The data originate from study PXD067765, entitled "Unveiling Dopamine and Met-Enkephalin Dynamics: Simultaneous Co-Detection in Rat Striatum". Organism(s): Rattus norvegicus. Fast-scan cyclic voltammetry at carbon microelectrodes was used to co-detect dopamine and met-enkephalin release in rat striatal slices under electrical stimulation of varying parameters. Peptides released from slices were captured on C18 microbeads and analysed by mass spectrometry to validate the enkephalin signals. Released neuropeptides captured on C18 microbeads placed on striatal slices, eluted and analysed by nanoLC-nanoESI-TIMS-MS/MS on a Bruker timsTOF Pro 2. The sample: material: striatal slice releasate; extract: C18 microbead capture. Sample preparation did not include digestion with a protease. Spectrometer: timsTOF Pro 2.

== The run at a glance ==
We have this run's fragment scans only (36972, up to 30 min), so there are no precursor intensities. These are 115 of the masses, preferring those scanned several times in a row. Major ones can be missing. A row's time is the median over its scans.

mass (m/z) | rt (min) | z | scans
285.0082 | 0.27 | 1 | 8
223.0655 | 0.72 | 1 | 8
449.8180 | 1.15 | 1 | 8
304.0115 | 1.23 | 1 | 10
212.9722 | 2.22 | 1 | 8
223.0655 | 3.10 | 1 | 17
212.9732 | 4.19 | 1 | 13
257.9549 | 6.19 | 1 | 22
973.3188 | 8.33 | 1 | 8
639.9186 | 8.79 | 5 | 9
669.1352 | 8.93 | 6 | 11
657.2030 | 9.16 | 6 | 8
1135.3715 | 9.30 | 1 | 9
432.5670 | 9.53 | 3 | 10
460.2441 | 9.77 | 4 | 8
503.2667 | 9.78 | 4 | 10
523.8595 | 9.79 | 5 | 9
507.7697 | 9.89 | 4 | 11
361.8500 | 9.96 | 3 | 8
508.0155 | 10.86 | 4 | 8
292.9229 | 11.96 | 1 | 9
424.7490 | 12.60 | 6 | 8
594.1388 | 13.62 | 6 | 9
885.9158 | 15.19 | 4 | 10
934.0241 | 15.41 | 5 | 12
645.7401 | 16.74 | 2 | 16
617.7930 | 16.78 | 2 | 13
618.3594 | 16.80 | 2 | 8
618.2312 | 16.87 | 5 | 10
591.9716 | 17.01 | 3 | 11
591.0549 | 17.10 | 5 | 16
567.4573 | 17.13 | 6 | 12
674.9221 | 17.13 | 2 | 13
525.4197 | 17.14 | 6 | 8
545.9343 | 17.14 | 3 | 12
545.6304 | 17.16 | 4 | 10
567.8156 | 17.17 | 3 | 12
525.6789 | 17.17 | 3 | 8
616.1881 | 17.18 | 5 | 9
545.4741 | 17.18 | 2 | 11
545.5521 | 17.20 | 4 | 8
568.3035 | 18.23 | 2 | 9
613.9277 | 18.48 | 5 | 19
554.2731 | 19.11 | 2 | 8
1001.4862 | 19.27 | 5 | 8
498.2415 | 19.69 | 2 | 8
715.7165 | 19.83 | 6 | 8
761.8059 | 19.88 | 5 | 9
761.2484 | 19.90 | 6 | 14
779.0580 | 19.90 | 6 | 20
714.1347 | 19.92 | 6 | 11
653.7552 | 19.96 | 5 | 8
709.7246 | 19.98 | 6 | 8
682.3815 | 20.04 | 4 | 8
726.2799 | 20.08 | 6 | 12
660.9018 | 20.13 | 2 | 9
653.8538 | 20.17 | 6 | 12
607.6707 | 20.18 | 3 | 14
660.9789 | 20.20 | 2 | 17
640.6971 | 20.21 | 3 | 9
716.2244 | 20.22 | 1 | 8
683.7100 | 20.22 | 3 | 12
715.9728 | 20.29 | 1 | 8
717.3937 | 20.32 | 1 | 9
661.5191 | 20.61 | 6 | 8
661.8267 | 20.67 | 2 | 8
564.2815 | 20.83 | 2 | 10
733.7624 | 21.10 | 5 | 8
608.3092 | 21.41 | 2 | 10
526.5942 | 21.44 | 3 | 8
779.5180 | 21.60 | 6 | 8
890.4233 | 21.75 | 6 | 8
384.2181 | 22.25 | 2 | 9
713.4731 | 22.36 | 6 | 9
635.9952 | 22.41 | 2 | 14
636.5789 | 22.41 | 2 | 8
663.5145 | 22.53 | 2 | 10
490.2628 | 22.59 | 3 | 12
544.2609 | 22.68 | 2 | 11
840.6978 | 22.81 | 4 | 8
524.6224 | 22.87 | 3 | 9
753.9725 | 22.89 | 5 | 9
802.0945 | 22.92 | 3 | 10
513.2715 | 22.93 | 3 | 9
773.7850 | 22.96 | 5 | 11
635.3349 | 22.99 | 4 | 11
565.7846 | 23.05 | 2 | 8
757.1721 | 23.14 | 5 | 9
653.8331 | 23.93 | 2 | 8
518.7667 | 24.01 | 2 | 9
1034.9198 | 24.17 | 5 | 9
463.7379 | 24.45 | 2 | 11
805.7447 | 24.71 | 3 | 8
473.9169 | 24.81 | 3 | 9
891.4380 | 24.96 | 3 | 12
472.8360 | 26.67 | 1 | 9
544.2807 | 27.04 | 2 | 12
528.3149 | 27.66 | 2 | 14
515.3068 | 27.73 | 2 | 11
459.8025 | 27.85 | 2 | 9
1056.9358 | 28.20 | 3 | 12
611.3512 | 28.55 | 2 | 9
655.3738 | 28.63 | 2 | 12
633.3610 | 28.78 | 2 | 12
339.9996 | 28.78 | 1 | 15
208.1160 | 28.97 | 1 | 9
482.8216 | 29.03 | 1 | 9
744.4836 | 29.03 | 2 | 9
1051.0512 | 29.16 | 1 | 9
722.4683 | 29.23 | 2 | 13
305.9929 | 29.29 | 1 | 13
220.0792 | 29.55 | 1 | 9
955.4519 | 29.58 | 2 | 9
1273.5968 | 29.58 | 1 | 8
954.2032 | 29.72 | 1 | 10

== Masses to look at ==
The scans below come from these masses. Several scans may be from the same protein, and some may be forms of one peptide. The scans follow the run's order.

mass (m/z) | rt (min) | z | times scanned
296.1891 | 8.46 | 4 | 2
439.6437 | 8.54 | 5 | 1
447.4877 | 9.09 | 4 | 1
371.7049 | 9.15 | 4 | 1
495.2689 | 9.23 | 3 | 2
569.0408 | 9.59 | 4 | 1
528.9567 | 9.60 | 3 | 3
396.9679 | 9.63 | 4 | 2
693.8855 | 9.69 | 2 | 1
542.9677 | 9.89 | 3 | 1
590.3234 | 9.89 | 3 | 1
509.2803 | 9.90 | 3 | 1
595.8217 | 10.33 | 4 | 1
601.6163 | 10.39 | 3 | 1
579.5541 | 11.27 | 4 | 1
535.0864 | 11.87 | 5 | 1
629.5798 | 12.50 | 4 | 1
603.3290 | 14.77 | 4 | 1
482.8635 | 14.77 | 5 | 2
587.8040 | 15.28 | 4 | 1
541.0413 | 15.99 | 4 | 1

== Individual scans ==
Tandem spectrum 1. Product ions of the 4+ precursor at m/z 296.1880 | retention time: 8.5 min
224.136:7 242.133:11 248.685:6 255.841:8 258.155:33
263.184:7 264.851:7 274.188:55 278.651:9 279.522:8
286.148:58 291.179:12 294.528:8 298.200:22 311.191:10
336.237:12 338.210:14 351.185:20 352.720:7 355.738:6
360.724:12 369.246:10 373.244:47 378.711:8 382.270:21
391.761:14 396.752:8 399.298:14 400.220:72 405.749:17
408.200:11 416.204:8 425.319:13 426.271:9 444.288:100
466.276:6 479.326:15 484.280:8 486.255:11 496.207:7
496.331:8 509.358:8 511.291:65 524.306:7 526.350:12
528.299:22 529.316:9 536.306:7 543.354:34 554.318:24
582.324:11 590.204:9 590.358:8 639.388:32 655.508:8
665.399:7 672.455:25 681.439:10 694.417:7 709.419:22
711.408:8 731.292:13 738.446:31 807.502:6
First choice: REPKKVAVVR
Probability correct: 0.85
Lower-ranked matches: none in contention
Source protein: Microtubule-associated protein tau (Mapt, P19332)
Labelled peaks:
* 444.29 = y4
* 511.29 = b4
* 286.15 = b2
* 274.19 = y2
* 373.24 = y3
* 543.35 = y5
* 258.16 = a2
* 639.39 = b5
* 738.45 = b6
* 391.76 = y7-NH3^2+
* 360.72 = b6-H2O^2+
* 336.24 = y6^2+
* 369.25 = internal VAVV
* 311.19 = b5-H2O^2+
* 426.27 = y4-H2O

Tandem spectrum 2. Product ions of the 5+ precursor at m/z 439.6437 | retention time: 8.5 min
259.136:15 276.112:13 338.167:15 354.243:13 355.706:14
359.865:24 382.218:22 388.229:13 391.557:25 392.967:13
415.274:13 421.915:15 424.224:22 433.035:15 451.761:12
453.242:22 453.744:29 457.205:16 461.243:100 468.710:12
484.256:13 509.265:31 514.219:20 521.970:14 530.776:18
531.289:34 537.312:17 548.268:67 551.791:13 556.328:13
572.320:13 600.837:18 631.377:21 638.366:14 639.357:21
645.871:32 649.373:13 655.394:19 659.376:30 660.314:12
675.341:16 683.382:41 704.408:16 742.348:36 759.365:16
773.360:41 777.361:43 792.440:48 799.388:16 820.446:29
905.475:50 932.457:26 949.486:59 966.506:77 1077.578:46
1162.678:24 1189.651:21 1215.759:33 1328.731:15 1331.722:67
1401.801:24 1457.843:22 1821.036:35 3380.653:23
First choice: RQIREHEKLVKTQSGQTR
Probability correct: 0.90
Lower-ranked matches: none in contention
Source protein: GPRIN family member 3 (Gprin3, A0ABK0LZG4)
Labelled peaks:
* 461.24 = y4
* 548.27 = y5
* 949.49 = b7
* 905.48 = y8
* 792.44 = a6
* 1077.58 = b8
* 777.36 = y7
* 683.38 = b5
* 820.45 = b6
* 932.46 = b7-NH3
* 359.87 = b8^3+
* 453.24 = y8^2+
* 655.39 = a5
* 530.78 = b8-NH3^2+
* 537.31 = b4-NH3
* 759.37 = y7-H2O
* 259.14 = y2-NH3

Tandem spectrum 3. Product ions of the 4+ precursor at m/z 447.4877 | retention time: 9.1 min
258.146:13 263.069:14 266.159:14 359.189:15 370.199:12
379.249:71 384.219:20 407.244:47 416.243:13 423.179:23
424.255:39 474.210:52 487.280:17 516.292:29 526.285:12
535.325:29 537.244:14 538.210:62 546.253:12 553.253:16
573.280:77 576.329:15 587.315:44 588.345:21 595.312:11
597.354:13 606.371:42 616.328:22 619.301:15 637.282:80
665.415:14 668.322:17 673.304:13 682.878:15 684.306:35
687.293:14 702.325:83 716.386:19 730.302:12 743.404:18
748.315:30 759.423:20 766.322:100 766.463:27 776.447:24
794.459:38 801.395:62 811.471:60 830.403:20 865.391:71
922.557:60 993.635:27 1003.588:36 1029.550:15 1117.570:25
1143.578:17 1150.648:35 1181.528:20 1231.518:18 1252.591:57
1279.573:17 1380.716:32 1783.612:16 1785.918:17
First choice: RHIKASTKVEVDM[+15.9949]EK
Probability correct: 0.99
Lower-ranked matches: none in contention
Source protein: Vesicle-fusing ATPase (Nsf, Q9QUL6)
Labelled peaks:
* 766.32 = y6
* 702.33 = y6-CH4SO
* 637.28 = y5
* 573.28 = y5-CH4SO
* 865.39 = y7
* 379.25 = a3
* 801.40 = y7-CH4SO
* 538.21 = y4
* 922.56 = b8
* 1252.59 = y11
* 474.21 = y4-CH4SO
* 407.24 = b3
* 606.37 = b5
* 794.46 = b7
* 1003.59 = b9-H2O
* 1150.65 = b10
* 1380.72 = y12
* 748.32 = y6-H2O
* 535.33 = b4
* 766.46 = a7
* 1117.57 = y10-CH4SO
* 776.45 = b7-H2O
* 423.18 = y3
* 588.35 = b5-H2O
* 1181.53 = y10
* 384.22 = b10^3+
* 682.88 = b12^2+
* 359.19 = y3-CH4SO
* 263.07 = internal DM[+15.9949]
* 266.16 = a2
* 258.15 = y2-H2O
* 416.24 = internal STKV

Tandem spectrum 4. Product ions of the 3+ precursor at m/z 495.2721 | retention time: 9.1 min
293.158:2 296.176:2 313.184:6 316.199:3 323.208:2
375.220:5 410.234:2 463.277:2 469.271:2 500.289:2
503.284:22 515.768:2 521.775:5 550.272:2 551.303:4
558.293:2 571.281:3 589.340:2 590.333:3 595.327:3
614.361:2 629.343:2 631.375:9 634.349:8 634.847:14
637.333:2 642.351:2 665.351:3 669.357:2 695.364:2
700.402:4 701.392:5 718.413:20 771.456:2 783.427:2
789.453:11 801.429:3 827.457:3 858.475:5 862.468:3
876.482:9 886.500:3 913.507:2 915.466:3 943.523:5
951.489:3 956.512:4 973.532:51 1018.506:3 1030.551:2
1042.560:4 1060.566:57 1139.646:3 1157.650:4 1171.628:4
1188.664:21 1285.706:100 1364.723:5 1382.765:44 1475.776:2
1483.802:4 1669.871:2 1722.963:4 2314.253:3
First choice: TPPKSPSASKSRLQ
Probability correct: 0.99
Lower-ranked matches: none in contention
Source protein: Microtubule-associated protein tau (Mapt, P19332)
Labelled peaks:
* 1285.71 = y12
* 1060.57 = y10
* 973.53 = y9
* 1382.77 = y13
* 503.28 = y4
* 1188.66 = y11
* 718.41 = y6
* 634.85 = y12-NH3^2+
* 789.45 = y7
* 631.38 = y5
* 876.48 = y8
* 634.35 = y12-H2O^2+
* 313.18 = internal PKS
* 701.39 = y6-NH3
* 1364.72 = y13-H2O
* 858.48 = y8-H2O
* 521.78 = y10-H2O^2+
* 1042.56 = y10-H2O
* 956.51 = y9-NH3
* 1171.63 = y11-NH3
* 700.40 = y6-H2O
* 1483.80 = precursor
* 590.33 = b6-H2O
* 316.20 = y5^2+
* 695.36 = b7
* 614.36 = y5-NH3
* 323.21 = internal PPK
* 410.23 = internal PPKS

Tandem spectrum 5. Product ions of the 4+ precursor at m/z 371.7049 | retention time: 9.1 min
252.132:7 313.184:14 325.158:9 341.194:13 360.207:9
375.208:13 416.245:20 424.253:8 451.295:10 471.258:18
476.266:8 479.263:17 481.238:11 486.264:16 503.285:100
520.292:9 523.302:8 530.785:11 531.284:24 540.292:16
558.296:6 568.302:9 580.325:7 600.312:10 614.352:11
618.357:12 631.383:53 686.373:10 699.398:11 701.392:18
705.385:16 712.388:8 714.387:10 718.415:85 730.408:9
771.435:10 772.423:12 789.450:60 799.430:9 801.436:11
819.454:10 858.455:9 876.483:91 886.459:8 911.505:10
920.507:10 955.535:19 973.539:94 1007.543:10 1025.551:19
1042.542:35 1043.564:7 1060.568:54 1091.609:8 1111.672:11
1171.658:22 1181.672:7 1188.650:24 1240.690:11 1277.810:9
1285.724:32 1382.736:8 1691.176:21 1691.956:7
The same neutral mass as scan 4, in a different charge state and at about the same time. The peaks in common include scan 4's y6, y7, y8, y9, y10, y11, y12 and y13.
First choice: TPPKSPSASKSRLQ
Probability correct: 0.99
Lower-ranked matches: none in contention
Source protein: Microtubule-associated protein tau (Mapt, P19332)
Labelled peaks:
* 503.29 = y4
* 973.54 = y9
* 876.48 = y8
* 718.42 = y6
* 789.45 = y7
* 1060.57 = y10
* 631.38 = y5
* 1042.54 = y10-H2O
* 1285.72 = y12
* 1188.65 = y11
* 955.54 = y9-H2O
* 471.26 = internal PSASK
* 701.39 = y6-NH3
* 486.26 = y4-NH3
* 313.18 = internal PKS
* 772.42 = y7-NH3
* 614.35 = y5-NH3
* 530.79 = y10^2+
* 771.44 = y7-H2O
* 568.30 = internal PKSPSA
* 858.46 = y8-H2O
* 424.25 = b4
* 1382.74 = y13

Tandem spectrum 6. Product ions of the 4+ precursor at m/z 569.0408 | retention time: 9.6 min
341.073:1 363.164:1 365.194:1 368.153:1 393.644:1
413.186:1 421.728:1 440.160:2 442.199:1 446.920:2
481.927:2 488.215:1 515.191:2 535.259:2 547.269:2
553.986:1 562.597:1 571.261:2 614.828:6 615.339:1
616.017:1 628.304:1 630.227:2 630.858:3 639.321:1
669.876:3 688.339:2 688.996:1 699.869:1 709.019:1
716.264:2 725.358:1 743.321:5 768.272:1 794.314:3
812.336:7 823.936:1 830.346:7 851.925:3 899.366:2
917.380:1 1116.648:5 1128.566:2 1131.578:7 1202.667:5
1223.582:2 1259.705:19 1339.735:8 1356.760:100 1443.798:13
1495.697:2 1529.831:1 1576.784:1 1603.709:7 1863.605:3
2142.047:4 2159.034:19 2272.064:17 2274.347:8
First choice: LPSDGTGDSSPGSGKRTPSRSVK
Probability correct: 0.90
Lower-ranked matches: none in contention
Source protein: GPRIN family member 3 (Gprin3, A0ABK0LZG4)
Labelled peaks:
* 1356.76 = y13
* 1259.71 = y12
* 1443.80 = y14
* 1339.74 = y13-NH3
* 812.34 = b9-H2O
* 830.35 = b9
* 1202.67 = y11
* 743.32 = b8
* 2142.05 = y22-H2O
* 851.93 = y17^2+
* 669.88 = y13-H2O^2+
* 899.37 = b10-H2O
* 481.93 = y14^3+
* 571.26 = b6
* 688.34 = y21^3+
* 628.30 = b7
* 413.19 = b4
* 917.38 = b10

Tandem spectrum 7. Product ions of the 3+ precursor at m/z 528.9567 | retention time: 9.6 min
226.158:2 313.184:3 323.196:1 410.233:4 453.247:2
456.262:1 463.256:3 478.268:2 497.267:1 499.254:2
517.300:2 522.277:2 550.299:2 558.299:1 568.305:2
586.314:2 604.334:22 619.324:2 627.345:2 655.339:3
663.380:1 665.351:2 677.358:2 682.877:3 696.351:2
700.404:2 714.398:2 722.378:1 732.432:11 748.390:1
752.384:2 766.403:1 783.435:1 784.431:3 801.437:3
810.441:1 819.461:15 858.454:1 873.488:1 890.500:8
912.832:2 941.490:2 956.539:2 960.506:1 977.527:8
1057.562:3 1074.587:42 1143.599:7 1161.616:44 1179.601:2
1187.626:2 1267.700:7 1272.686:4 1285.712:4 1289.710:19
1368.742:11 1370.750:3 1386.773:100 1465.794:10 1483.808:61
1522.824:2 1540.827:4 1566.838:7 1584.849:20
Against scan 4, this peptide measures about 101.05 Da heavier. Shifted by that mass: that scan's y4 to 604.33 (y5 here), y5 to 732.43 (y6 here), y6 to 819.46 (y7 here), y7 to 890.50 (y8 here), y8 to 977.53 (y9 here).
First choice: TPPKSPSASKSRLQT
Probability correct: 0.99
Lower-ranked matches: none in contention
Source protein: Microtubule-associated protein tau (Mapt, P19332)
Labelled peaks:
* 1386.77 = y13
* 1483.81 = y14
* 1161.62 = y11
* 1074.59 = y10
* 604.33 = y5
* 1584.85 = precursor
* 1289.71 = y12
* 819.46 = y7
* 732.43 = y6
* 1368.74 = y13-H2O
* 1465.79 = b14
* 890.50 = y8
* 977.53 = y9
* 1143.60 = y11-H2O
* 1272.69 = y12-NH3
* 410.23 = y7^2+
* 801.44 = y7-H2O
* 313.18 = internal PKS
* 1057.56 = y10-NH3
* 586.31 = y5-H2O
* 568.31 = internal PKSPSA
* 517.30 = y4
* 677.36 = b7-H2O
* 766.40 = b8
* 497.27 = internal PKSPS
* 960.51 = y9-NH3
* 873.49 = y8-NH3
* 748.39 = b8-H2O

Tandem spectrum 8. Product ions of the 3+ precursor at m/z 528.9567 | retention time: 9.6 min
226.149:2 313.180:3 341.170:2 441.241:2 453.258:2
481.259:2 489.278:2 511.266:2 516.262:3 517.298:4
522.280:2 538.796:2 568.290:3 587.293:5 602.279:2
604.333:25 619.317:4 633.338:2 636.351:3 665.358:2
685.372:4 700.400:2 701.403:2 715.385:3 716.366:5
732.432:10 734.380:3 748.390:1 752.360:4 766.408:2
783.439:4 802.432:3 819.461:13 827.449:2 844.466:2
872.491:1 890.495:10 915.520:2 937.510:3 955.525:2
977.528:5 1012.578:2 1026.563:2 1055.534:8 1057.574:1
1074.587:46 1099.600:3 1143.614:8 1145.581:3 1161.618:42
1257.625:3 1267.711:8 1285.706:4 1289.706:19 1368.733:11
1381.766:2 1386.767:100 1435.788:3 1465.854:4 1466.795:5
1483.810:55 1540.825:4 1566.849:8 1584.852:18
The same precursor as scan 7 and at about the same time. Shared peaks include scan 7's y7, y8, y9, y10, y11, y12, y13 and y14.
First choice: TPPKSPSASKSRLQT
Probability correct: 0.99
Lower-ranked matches: none in contention
Source protein: Microtubule-associated protein tau (Mapt, P19332)
Labelled peaks:
* 1386.77 = y13
* 1483.81 = y14
* 1074.59 = y10
* 1161.62 = y11
* 604.33 = y5
* 1289.71 = y12
* 1584.85 = precursor
* 819.46 = y7
* 1368.73 = y13-H2O
* 732.43 = y6
* 890.50 = y8
* 1143.61 = y11-H2O
* 1466.80 = y14-NH3
* 977.53 = y9
* 517.30 = y4
* 685.37 = y13-NH3^2+
* 802.43 = y7-NH3
* 636.35 = y12-H2O^2+
* 313.18 = internal PKS
* 715.39 = y6-NH3
* 226.15 = internal PK
* 489.28 = y9^2+
* 766.41 = b8
* 1057.57 = y10-NH3
* 748.39 = b8-H2O
* 872.49 = y8-H2O

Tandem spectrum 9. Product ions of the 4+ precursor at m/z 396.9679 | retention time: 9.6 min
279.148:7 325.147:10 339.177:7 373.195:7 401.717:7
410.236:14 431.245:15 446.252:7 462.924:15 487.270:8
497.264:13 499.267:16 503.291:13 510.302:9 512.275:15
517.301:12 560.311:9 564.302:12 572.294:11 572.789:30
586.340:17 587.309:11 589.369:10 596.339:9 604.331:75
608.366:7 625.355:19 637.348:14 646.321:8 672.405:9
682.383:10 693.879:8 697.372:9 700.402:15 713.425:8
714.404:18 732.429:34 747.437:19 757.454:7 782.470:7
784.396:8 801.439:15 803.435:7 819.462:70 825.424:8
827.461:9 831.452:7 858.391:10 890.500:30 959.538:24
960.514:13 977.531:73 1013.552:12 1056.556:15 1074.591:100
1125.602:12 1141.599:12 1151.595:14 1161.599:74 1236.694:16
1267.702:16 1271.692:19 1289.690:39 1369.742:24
The same neutral mass as scan 7, in a different charge state and at about the same time. The peaks in common include that scan's y6, y7, y7^2+, y8, y9, y10, y11 and y12.
First choice: TPPKSPSASKSRLQT
Probability correct: 0.99
Lower-ranked matches: none in contention
Source protein: Microtubule-associated protein tau (Mapt, P19332)
Labelled peaks:
* 1074.59 = y10
* 604.33 = y5
* 1161.60 = y11
* 977.53 = y9
* 819.46 = y7
* 1289.69 = y12
* 732.43 = y6
* 572.79 = y11-NH3^2+
* 890.50 = y8
* 959.54 = y9-H2O
* 1369.74 = y13-NH3
* 1271.69 = y12-H2O
* 714.40 = y6-H2O
* 586.34 = y5-H2O
* 1056.56 = y10-H2O
* 462.92 = y13^3+
* 801.44 = y7-H2O
* 410.24 = y7^2+
* 497.26 = internal PKSPS
* 960.51 = y9-NH3
* 517.30 = y4
* 572.29 = y11-H2O^2+
* 587.31 = y5-NH3
* 693.88 = y13^2+
* 339.18 = b7-H2O^2+
* 401.72 = y7-NH3^2+

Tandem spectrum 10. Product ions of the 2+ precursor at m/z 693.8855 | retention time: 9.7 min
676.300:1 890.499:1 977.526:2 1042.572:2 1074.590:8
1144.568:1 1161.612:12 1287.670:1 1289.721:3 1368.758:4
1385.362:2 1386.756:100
Relative to scan 9, the neutral mass is about 198.09 Da lighter. Shared peaks include that scan's y8, y9, y10 and y11.
First choice: PKSPSASKSRLQT
Probability correct: 0.90
Lower-ranked matches: none in contention
Source protein: Microtubule-associated protein tau (Mapt, P19332)
Labelled peaks:
* 1386.76 = precursor
* 1161.61 = y11
* 1074.59 = y10
* 1289.72 = y12
* 977.53 = y9
* 890.50 = y8
* 1144.57 = y11-NH3

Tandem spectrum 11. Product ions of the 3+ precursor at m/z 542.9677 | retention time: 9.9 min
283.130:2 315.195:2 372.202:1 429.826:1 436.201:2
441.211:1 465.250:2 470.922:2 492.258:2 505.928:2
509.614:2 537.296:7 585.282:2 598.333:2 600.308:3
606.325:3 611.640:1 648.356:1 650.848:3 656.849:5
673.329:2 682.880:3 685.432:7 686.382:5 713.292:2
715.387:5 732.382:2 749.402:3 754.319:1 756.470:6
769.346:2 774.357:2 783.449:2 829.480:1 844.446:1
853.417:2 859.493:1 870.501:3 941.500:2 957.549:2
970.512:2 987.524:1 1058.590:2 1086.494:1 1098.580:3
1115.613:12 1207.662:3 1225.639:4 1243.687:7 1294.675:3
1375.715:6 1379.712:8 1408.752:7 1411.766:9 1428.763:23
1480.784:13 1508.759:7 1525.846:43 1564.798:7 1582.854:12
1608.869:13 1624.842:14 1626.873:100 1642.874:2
First choice: TPGQKGTSNATRIPAK
Probability correct: 0.99
Lower-ranked matches: none in contention
Source protein: Microtubule-associated protein tau (Mapt, P19332)
Labelled peaks:
* 1626.87 = precursor
* 1525.85 = y15
* 1428.76 = y14
* 1480.78 = b15
* 1115.61 = y11
* 1411.77 = y14-NH3
* 1243.69 = y12
* 685.43 = y6
* 537.30 = precursor-NH3^3+
* 756.47 = y7
* 656.85 = b13^2+
* 686.38 = y13^2+
* 1098.58 = y11-NH3
* 600.31 = b12^2+
* 870.50 = y8
* 1294.68 = b13-H2O
* 436.20 = b9^2+
* 853.42 = b9-H2O
* 957.55 = y9
* 732.38 = b15-NH3^2+
* 315.20 = y3
* 1058.59 = y10

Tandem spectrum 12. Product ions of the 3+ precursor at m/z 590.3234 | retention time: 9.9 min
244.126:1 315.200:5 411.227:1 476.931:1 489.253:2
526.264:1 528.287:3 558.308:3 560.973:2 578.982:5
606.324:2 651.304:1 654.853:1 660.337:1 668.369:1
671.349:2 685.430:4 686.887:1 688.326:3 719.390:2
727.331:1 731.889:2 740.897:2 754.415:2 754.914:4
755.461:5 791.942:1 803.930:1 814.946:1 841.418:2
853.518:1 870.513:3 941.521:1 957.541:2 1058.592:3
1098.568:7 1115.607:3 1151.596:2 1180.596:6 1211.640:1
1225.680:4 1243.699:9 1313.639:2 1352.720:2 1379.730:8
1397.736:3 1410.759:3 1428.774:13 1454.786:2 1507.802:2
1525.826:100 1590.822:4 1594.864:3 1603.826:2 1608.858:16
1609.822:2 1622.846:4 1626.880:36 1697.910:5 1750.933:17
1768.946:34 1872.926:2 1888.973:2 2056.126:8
Against scan 11, the neutral mass is about 142.07 Da heavier. Shared peaks include scan 11's y6, y8, y9, y10, y11, y12, y14 and y15. Moved by the same mass, divided by the ion's charge: scan 11's b12^2+ to 671.35 (b14^2+ here), b15 to 1622.85 (b17 here).
First choice: AATPGQKGTSNATRIPAK
Probability correct: 0.99
Lower-ranked matches: none in contention
Source protein: Microtubule-associated protein tau (Mapt, P19332)
Labelled peaks:
* 1525.83 = y15
* 1626.88 = y16
* 1768.95 = precursor
* 1608.86 = y16-H2O
* 1428.77 = y14
* 1243.70 = y12
* 1098.57 = y11-NH3
* 1697.91 = y17
* 315.20 = y3
* 1622.85 = b17
* 1225.68 = y12-H2O
* 754.91 = y15-NH3^2+
* 685.43 = y6
* 870.51 = y8
* 1058.59 = y10
* 1115.61 = y11
* 558.31 = y11^2+
* 1594.86 = a17
* 1410.76 = y14-H2O
* 1507.80 = y15-H2O
* 1454.79 = b15
* 957.54 = y9
* 754.42 = y15-H2O^2+
* 671.35 = b14^2+
* 1609.82 = y16-NH3
* 411.23 = internal PGQK
* 526.26 = b6
* 244.13 = b3

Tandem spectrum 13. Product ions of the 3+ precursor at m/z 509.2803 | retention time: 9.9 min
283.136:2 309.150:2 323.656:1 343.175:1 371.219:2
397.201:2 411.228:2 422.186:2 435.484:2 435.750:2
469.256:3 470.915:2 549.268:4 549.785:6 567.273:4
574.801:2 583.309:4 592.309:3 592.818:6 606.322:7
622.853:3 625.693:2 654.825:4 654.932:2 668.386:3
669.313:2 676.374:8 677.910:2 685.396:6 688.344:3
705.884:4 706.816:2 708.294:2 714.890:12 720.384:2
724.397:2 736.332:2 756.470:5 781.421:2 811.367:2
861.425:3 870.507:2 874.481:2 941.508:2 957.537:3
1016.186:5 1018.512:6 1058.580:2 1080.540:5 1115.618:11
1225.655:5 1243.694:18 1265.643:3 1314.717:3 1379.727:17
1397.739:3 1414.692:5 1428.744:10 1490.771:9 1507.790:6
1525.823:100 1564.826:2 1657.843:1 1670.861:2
Relative to scan 11, this peptide measures about 101.06 Da lighter. Shared peaks include scan 11's y7, y8, y9, y10, y11 and y12. Shifted by that mass, divided by the ion's charge: scan 11's b12^2+ to 549.79 (b11^2+ here), b13^2+ to 606.32 (b12^2+ here), b15 to 1379.73 (b14 here).
First choice: PGQKGTSNATRIPAK
Probability correct: 0.99
Lower-ranked matches: none in contention
Source protein: Microtubule-associated protein tau (Mapt, P19332)
Labelled peaks:
* 1525.82 = precursor
* 1243.69 = y12
* 1379.73 = b14
* 714.89 = y14^2+
* 1115.62 = y11
* 606.32 = b12^2+
* 549.79 = b11^2+
* 1080.54 = b11-H2O
* 756.47 = y7
* 705.88 = y14-H2O^2+
* 957.54 = y9
* 283.14 = b3
* 411.23 = b4
* 435.75 = y8^2+
* 1058.58 = y10
* 870.51 = y8

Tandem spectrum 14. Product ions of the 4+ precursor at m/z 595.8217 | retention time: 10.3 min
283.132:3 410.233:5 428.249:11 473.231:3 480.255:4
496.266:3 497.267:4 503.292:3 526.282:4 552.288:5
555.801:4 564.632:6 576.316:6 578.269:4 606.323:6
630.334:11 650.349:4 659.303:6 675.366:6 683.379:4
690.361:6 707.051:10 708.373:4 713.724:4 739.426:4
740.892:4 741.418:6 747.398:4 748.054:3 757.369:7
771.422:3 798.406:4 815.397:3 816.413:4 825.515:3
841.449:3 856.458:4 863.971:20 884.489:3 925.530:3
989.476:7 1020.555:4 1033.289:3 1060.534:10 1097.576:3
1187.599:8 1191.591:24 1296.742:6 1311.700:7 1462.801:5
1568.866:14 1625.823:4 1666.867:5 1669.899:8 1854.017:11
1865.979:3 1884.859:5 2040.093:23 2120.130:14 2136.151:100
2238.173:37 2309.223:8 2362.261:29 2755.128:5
Relative to scan 12, this peptide measures about 611.31 Da heavier. Moved by the same mass, divided by the ion's charge: that scan's y6 to 1296.74 (y12 here), y9 to 1568.87 (y15 here), y10 to 1669.90 (y16 here), y11^2+ to 863.97 (y17^2+ here), y14 to 2040.09 (y20 here).
First choice: AATPGQKGTSNATRIPAKTTPSPK
Probability correct: 0.90
Lower-ranked matches: none in contention
Source protein: Microtubule-associated protein tau (Mapt, P19332)
Labelled peaks:
* 2238.17 = y22
* 2040.09 = y20
* 863.97 = y17^2+
* 2120.13 = b22-NH3
* 1568.87 = y15
* 428.25 = y4
* 630.33 = y6
* 1060.53 = b22-NH3^2+
* 1669.90 = y16
* 2309.22 = y23
* 1296.74 = y12
* 741.42 = y14^2+
* 576.32 = y17^3+
* 410.23 = y4-H2O
* 1020.56 = y20^2+
* 283.13 = internal PGQ

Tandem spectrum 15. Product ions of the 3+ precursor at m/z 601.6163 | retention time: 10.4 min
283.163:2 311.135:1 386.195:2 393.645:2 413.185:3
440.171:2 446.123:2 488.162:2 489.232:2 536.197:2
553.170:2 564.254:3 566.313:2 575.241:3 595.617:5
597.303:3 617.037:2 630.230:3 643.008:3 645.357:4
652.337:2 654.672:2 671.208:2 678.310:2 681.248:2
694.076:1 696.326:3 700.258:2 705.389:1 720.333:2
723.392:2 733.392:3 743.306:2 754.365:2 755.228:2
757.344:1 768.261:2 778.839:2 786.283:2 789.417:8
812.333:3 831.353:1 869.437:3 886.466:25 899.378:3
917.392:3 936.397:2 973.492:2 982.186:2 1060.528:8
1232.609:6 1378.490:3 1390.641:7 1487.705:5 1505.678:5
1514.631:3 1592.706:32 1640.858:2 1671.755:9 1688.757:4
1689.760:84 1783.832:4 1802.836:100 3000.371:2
Compared with scan 6, the neutral mass is about 470.31 Da lighter. The peaks in common include scan 6's b8 and b10. Moved by the same mass: scan 6's y13 to 886.47 (y9 here), y14 to 973.49 (y10 here).
First choice: LPSDGTGDSSPGSGKRTPS
Probability correct: 0.99
Lower-ranked matches: none in contention
Source protein: GPRIN family member 3 (Gprin3, A0ABK0LZG4)
Labelled peaks:
* 1802.84 = precursor
* 1689.76 = y18
* 1592.71 = y17
* 886.47 = y9
* 1671.76 = y18-H2O
* 1060.53 = y11
* 789.42 = y8
* 1390.64 = y15
* 1505.68 = y16
* 595.62 = precursor-H2O^3+
* 645.36 = y6
* 917.39 = b10
* 899.38 = b10-H2O
* 869.44 = y9-NH3
* 812.33 = b9-H2O
* 973.49 = y10
* 743.31 = b8

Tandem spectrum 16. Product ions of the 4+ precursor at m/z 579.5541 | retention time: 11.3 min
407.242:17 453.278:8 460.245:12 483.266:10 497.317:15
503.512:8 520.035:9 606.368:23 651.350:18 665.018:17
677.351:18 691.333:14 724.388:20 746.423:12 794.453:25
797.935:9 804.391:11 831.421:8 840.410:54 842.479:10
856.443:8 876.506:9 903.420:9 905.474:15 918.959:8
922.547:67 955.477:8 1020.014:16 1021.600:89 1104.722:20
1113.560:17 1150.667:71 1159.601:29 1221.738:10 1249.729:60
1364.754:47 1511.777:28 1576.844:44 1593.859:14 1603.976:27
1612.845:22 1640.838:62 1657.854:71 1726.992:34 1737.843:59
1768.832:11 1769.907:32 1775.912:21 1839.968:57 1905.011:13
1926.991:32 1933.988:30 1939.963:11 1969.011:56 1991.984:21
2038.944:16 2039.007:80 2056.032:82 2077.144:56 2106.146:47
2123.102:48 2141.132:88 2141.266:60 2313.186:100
Relative to scan 3, the neutral mass is about 528.27 Da heavier. The peaks in common include scan 3's b3, b5, b7, b8 and b10.
First choice: RHIKASTKVEVDM[+15.9949]EKAESLQ
Probability correct: 0.99
Lower-ranked matches: none in contention
Source protein: Vesicle-fusing ATPase (Nsf, Q9QUL6)
Labelled peaks:
* 1021.60 = b9
* 2141.13 = y19-H2O
* 2056.03 = b18
* 2039.01 = b18-NH3
* 1150.67 = b10
* 922.55 = b8
* 1640.84 = b14
* 1249.73 = b11
* 1839.97 = b16
* 1969.01 = b17
* 1364.75 = b12
* 1576.84 = b14-CH4SO
* 1511.78 = b13
* 794.45 = b7
* 606.37 = b5
* 1612.85 = a14
* 407.24 = b3
* 1020.01 = b18-NH3^2+
* 1905.01 = b17-CH4SO
* 804.39 = y7
* 1221.74 = a11
* 453.28 = b8-NH3^2+

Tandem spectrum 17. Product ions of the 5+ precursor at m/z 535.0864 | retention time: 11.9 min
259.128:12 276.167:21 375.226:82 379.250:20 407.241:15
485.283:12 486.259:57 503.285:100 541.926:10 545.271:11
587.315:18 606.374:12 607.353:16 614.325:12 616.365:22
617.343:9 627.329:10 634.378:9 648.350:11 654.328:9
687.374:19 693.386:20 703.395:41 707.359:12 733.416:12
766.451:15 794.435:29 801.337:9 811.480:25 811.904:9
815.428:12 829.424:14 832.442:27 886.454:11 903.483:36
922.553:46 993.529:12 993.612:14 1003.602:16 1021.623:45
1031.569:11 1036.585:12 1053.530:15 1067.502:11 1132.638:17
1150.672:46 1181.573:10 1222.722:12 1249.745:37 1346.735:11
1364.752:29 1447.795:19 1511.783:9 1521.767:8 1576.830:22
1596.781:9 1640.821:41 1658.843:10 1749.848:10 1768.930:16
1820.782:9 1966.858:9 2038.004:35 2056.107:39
Compared with scan 16, this peptide measures about 356.21 Da heavier. The peaks in common include that scan's b7, b8, b9, b10, b11, b12, b13 and b14.
First choice: RHIKASTKVEVDM[+15.9949]EKAESLQVTR
Probability correct: 0.99
Lower-ranked matches: none in contention
Source protein: Vesicle-fusing ATPase (Nsf, Q9QUL6)
Labelled peaks:
* 503.29 = y4
* 375.23 = y3
* 486.26 = y4-NH3
* 922.55 = b8
* 1150.67 = b10
* 1021.62 = b9
* 1640.82 = b14
* 703.40 = y6
* 2056.11 = b18
* 1249.75 = b11
* 903.48 = y8
* 2038.00 = b18-H2O
* 1364.75 = b12
* 794.44 = b7
* 832.44 = y7
* 1576.83 = b14-CH4SO
* 616.37 = y5
* 276.17 = y2
* 693.39 = b6
* 379.25 = a3
* 1447.80 = b13-CH4SO
* 1132.64 = b10-H2O
* 1768.93 = b15
* 1003.60 = b9-H2O
* 766.45 = a7
* 407.24 = b3
* 993.61 = a9
* 606.37 = b5
* 485.28 = y4-H2O
* 259.13 = y2-NH3
* 815.43 = y7-NH3
* 1031.57 = y9
* 1346.74 = b12-H2O
* 886.45 = y8-NH3
* 1749.85 = y15
* 1511.78 = b13
* 654.33 = y11^2+
* 811.90 = b14-H2O^2+
* 1521.77 = y13

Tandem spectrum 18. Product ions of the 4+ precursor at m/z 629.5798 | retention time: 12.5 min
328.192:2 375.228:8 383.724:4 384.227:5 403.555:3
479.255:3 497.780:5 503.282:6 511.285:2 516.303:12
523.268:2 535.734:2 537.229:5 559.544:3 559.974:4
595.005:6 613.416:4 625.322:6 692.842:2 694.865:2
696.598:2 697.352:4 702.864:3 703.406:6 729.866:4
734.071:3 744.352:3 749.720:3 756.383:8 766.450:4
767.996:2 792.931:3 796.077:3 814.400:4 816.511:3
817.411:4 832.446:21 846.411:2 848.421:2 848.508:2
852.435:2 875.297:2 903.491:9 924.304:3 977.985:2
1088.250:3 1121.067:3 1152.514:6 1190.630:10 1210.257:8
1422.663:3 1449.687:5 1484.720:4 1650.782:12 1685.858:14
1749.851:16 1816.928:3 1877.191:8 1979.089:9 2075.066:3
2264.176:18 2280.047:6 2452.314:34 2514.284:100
Compared with scan 17, this peptide measures about 156.11 Da lighter. Recurring here: scan 17's y3, y4, y6, y7, y8 and y15. Moved by the same mass: scan 17's b8 to 766.45 (b7 here), b14 to 1484.72 (b13 here).
First choice: HIKASTKVEVDM[+15.9949]EKAESLQVTR
Probability correct: 0.99
Lower-ranked matches: none in contention
Source protein: Vesicle-fusing ATPase (Nsf, Q9QUL6)
Labelled peaks:
* 832.45 = y7
* 1749.85 = y15
* 1685.86 = y15-CH4SO
* 516.30 = y9^2+
* 1650.78 = y14
* 1190.63 = b11-H2O
* 903.49 = y8
* 375.23 = y3
* 703.41 = y6
* 625.32 = precursor-NH3^4+
* 503.28 = y4
* 497.78 = b9^2+
* 1484.72 = b13
* 383.72 = b7^2+
* 766.45 = b7
* 1422.66 = y12
* 403.56 = b11^3+
* 848.51 = b8-NH3

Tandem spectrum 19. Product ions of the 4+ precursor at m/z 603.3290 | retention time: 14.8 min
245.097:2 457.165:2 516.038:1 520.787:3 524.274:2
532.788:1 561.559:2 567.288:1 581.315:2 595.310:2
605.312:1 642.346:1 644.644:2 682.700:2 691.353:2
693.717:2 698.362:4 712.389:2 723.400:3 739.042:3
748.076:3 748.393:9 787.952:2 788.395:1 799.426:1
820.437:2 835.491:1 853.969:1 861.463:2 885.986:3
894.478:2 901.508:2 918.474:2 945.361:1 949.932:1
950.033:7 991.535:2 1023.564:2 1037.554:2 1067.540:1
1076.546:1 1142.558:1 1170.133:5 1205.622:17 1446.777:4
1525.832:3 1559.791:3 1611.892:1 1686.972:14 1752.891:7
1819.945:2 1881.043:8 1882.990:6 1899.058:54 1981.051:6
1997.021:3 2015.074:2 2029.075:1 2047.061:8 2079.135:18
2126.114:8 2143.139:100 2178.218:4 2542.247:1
First choice: APVPM[+15.9949]PDLKNVRSKIGSTENLK
Probability correct: 0.99
Lower-ranked matches: none in contention
Source protein: Microtubule-associated protein tau (Mapt, P19332)
Labelled peaks:
* 2143.14 = y19
* 1899.06 = y17
* 2079.14 = y19-CH4SO
* 1686.97 = y15
* 2126.11 = y19-NH3
* 1881.04 = y17-H2O
* 950.03 = y17^2+
* 1170.13 = y21^2+
* 2178.22 = y20-CH4SO
* 723.40 = y13^2+
* 748.08 = y20^3+
* 1023.56 = y18^2+
* 682.70 = y18^3+
* 245.10 = internal PM[+15.9949]
* 861.46 = y8
* 691.35 = y6
* 901.51 = y16^2+
* 1067.54 = b20-NH3^2+
* 2029.08 = y18-NH3
* 835.49 = y15-NH3^2+

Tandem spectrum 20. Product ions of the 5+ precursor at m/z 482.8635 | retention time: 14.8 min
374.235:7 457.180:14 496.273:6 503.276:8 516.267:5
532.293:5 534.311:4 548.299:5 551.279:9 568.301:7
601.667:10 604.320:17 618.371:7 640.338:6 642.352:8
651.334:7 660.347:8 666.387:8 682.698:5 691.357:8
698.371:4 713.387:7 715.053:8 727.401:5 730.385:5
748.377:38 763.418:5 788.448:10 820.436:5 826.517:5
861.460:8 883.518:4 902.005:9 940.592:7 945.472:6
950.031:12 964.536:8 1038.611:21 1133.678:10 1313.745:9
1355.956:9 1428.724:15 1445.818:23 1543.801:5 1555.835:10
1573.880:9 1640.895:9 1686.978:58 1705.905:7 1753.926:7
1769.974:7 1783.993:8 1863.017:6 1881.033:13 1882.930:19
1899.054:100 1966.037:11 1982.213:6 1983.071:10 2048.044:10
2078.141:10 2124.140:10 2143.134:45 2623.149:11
Same neutral mass as scan 19, at another charge and at about the same time. Recurring here: that scan's y6, y8, y15, y17, y17^2+, y18^3+ and y19.
First choice: APVPM[+15.9949]PDLKNVRSKIGSTENLK
Probability correct: 0.99
Lower-ranked matches: none in contention
Source protein: Microtubule-associated protein tau (Mapt, P19332)
Labelled peaks:
* 1899.05 = y17
* 1686.98 = y15
* 2143.13 = y19
* 748.38 = y7
* 1445.82 = y13
* 604.32 = y5
* 1881.03 = y17-H2O
* 950.03 = y17^2+
* 1313.75 = y12-H2O
* 1573.88 = y14
* 861.46 = y8
* 503.28 = y4
* 691.36 = y6
* 666.39 = y12^2+
* 715.05 = y19^3+
* 1783.99 = y16-H2O
* 568.30 = internal PDLKN
* 374.24 = y3
* 682.70 = y18^3+
* 730.39 = y7-H2O

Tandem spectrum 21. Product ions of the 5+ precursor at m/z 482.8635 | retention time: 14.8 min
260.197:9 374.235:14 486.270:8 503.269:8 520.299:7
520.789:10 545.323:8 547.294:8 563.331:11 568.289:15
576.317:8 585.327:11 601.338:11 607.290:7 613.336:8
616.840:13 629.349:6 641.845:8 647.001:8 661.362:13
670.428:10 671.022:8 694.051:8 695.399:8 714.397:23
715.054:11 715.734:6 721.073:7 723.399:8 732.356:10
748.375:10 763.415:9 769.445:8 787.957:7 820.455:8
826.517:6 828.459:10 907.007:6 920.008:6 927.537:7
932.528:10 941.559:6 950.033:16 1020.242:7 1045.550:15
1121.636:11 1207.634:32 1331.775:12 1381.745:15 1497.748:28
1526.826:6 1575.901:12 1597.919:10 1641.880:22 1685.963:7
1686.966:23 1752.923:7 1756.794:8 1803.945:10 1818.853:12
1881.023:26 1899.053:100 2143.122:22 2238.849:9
Same precursor as scan 20 and at about the same time. Shared peaks include scan 20's y3, y4, y7, y15, y17, y17^2+, y19 and y19^3+.
First choice: APVPM[+15.9949]PDLKNVRSKIGSTENLK
Probability correct: 0.98
Lower-ranked matches: none in contention
Source protein: Microtubule-associated protein tau (Mapt, P19332)
Labelled peaks:
* 1899.05 = y17
* 1881.02 = y17-H2O
* 714.40 = y13-H2O^2+
* 1686.97 = y15
* 2143.12 = y19
* 950.03 = y17^2+
* 374.24 = y3
* 616.84 = y11^2+
* 1331.78 = y12
* 1121.64 = y20^2+
* 601.34 = y16^3+
* 715.05 = y19^3+
* 748.38 = y7
* 260.20 = y2
* 723.40 = y13^2+
* 503.27 = y4

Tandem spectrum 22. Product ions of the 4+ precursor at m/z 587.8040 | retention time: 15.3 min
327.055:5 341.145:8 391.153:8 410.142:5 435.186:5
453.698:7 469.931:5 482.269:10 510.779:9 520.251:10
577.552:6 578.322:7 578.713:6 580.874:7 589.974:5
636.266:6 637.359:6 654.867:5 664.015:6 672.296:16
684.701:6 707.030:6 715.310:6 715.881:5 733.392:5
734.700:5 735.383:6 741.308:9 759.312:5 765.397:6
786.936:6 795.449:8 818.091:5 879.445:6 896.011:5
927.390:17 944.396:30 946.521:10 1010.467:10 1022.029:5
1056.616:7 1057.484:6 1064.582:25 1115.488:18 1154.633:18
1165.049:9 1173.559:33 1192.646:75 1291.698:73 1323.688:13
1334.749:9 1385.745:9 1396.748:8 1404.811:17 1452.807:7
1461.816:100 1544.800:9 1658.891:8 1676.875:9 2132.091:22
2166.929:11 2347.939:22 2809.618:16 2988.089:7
First choice: FPSPENSQGIVQTPDRAVRIH
Probability correct: 0.90
Lower-ranked matches: none in contention
Source protein: GPRIN family member 3 (Gprin3, A0ABK0LZG4)
Labelled peaks:
* 1461.82 = y13
* 1192.65 = y10
* 1291.70 = y11
* 944.40 = b9
* 1064.58 = y9
* 1404.81 = y12
* 927.39 = b9-NH3
* 672.30 = b6
* 946.52 = y8-NH3
* 482.27 = y8^2+
* 741.31 = b7-H2O
* 1676.88 = y15
* 795.45 = y14^2+
* 341.15 = internal PEN
* 1658.89 = y15-H2O
* 578.32 = y5-NH3
* 1057.48 = b10
* 637.36 = y11-H2O^2+
* 786.94 = y14-NH3^2+
* 896.01 = y16^2+
* 759.31 = b7

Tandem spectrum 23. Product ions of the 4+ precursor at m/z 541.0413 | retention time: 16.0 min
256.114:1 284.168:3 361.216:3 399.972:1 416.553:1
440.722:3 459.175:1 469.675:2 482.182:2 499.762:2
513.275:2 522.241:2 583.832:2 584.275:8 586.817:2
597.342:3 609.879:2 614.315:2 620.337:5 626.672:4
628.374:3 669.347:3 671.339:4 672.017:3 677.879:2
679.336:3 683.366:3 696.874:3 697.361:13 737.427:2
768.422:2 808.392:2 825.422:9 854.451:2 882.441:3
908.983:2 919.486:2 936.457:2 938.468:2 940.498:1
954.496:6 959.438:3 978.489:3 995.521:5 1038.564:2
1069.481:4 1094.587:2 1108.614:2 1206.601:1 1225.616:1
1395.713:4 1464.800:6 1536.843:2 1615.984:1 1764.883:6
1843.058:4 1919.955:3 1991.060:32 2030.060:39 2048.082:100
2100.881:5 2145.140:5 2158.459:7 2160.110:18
First choice: LGNSGLRAPELVEKIANDHK
Probability correct: 0.99
Lower-ranked matches: none in contention
Source protein: GPRIN family member 3 (Gprin3, A0ABK0LZG4)
Labelled peaks:
* 2048.08 = y19
* 2030.06 = y19-H2O
* 1991.06 = y18
* 697.36 = y6
* 584.28 = y5
* 954.50 = y8
* 1464.80 = b14
* 995.52 = b10
* 626.67 = b18^3+
* 284.17 = y2
* 696.87 = y12^2+
* 683.37 = y19^3+
* 597.34 = y16^3+
* 978.49 = b10-NH3
* 583.83 = y10^2+
* 1108.61 = b11

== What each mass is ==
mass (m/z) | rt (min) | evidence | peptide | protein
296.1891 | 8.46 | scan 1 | REPKKVAVVR | Mapt
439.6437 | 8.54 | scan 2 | RQIREHEKLVKTQSGQTR | Gprin3
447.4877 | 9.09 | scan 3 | RHIKASTKVEVDM[+15.9949]EK | Nsf
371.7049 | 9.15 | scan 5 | TPPKSPSASKSRLQ | Mapt
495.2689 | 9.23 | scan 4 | TPPKSPSASKSRLQ | Mapt
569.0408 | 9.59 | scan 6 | LPSDGTGDSSPGSGKRTPSRSVK | Gprin3
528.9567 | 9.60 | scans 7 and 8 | TPPKSPSASKSRLQT | Mapt
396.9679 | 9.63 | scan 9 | TPPKSPSASKSRLQT | Mapt
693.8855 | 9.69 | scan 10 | PKSPSASKSRLQT | Mapt
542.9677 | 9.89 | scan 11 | TPGQKGTSNATRIPAK | Mapt
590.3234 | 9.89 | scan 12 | AATPGQKGTSNATRIPAK | Mapt
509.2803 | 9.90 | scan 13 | PGQKGTSNATRIPAK | Mapt
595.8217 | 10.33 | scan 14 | AATPGQKGTSNATRIPAKTTPSPK | Mapt
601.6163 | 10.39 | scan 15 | LPSDGTGDSSPGSGKRTPS | Gprin3
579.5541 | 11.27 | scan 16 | RHIKASTKVEVDM[+15.9949]EKAESLQ | Nsf
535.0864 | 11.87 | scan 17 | RHIKASTKVEVDM[+15.9949]EKAESLQVTR | Nsf
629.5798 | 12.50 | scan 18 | HIKASTKVEVDM[+15.9949]EKAESLQVTR | Nsf
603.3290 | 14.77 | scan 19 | APVPM[+15.9949]PDLKNVRSKIGSTENLK | Mapt
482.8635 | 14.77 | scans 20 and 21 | APVPM[+15.9949]PDLKNVRSKIGSTENLK | Mapt
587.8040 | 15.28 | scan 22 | FPSPENSQGIVQTPDRAVRIH | Gprin3
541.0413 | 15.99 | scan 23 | LGNSGLRAPELVEKIANDHK | Gprin3

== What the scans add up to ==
- Scans 1, 4, 5, 7, 8, 9, 10, 11, 12, 13, 14, 19, 20 and 21: 9 peptides of Microtubule-associated protein tau (Mapt, P19332). These scans cover residues 468-491 and 532-578 of its 752 residues.
- Scans 2, 6, 15, 22 and 23: 5 peptides of GPRIN family member 3 (Gprin3, A0ABK0LZG4). These scans cover residues 237-257, 528-547, 645-667 and 751-768 of its 812 residues.
- Scans 3, 16, 17 and 18: 4 peptides of Vesicle-fusing ATPase (Nsf, Q9QUL6). These scans cover residues 455-477 of its 744 residues.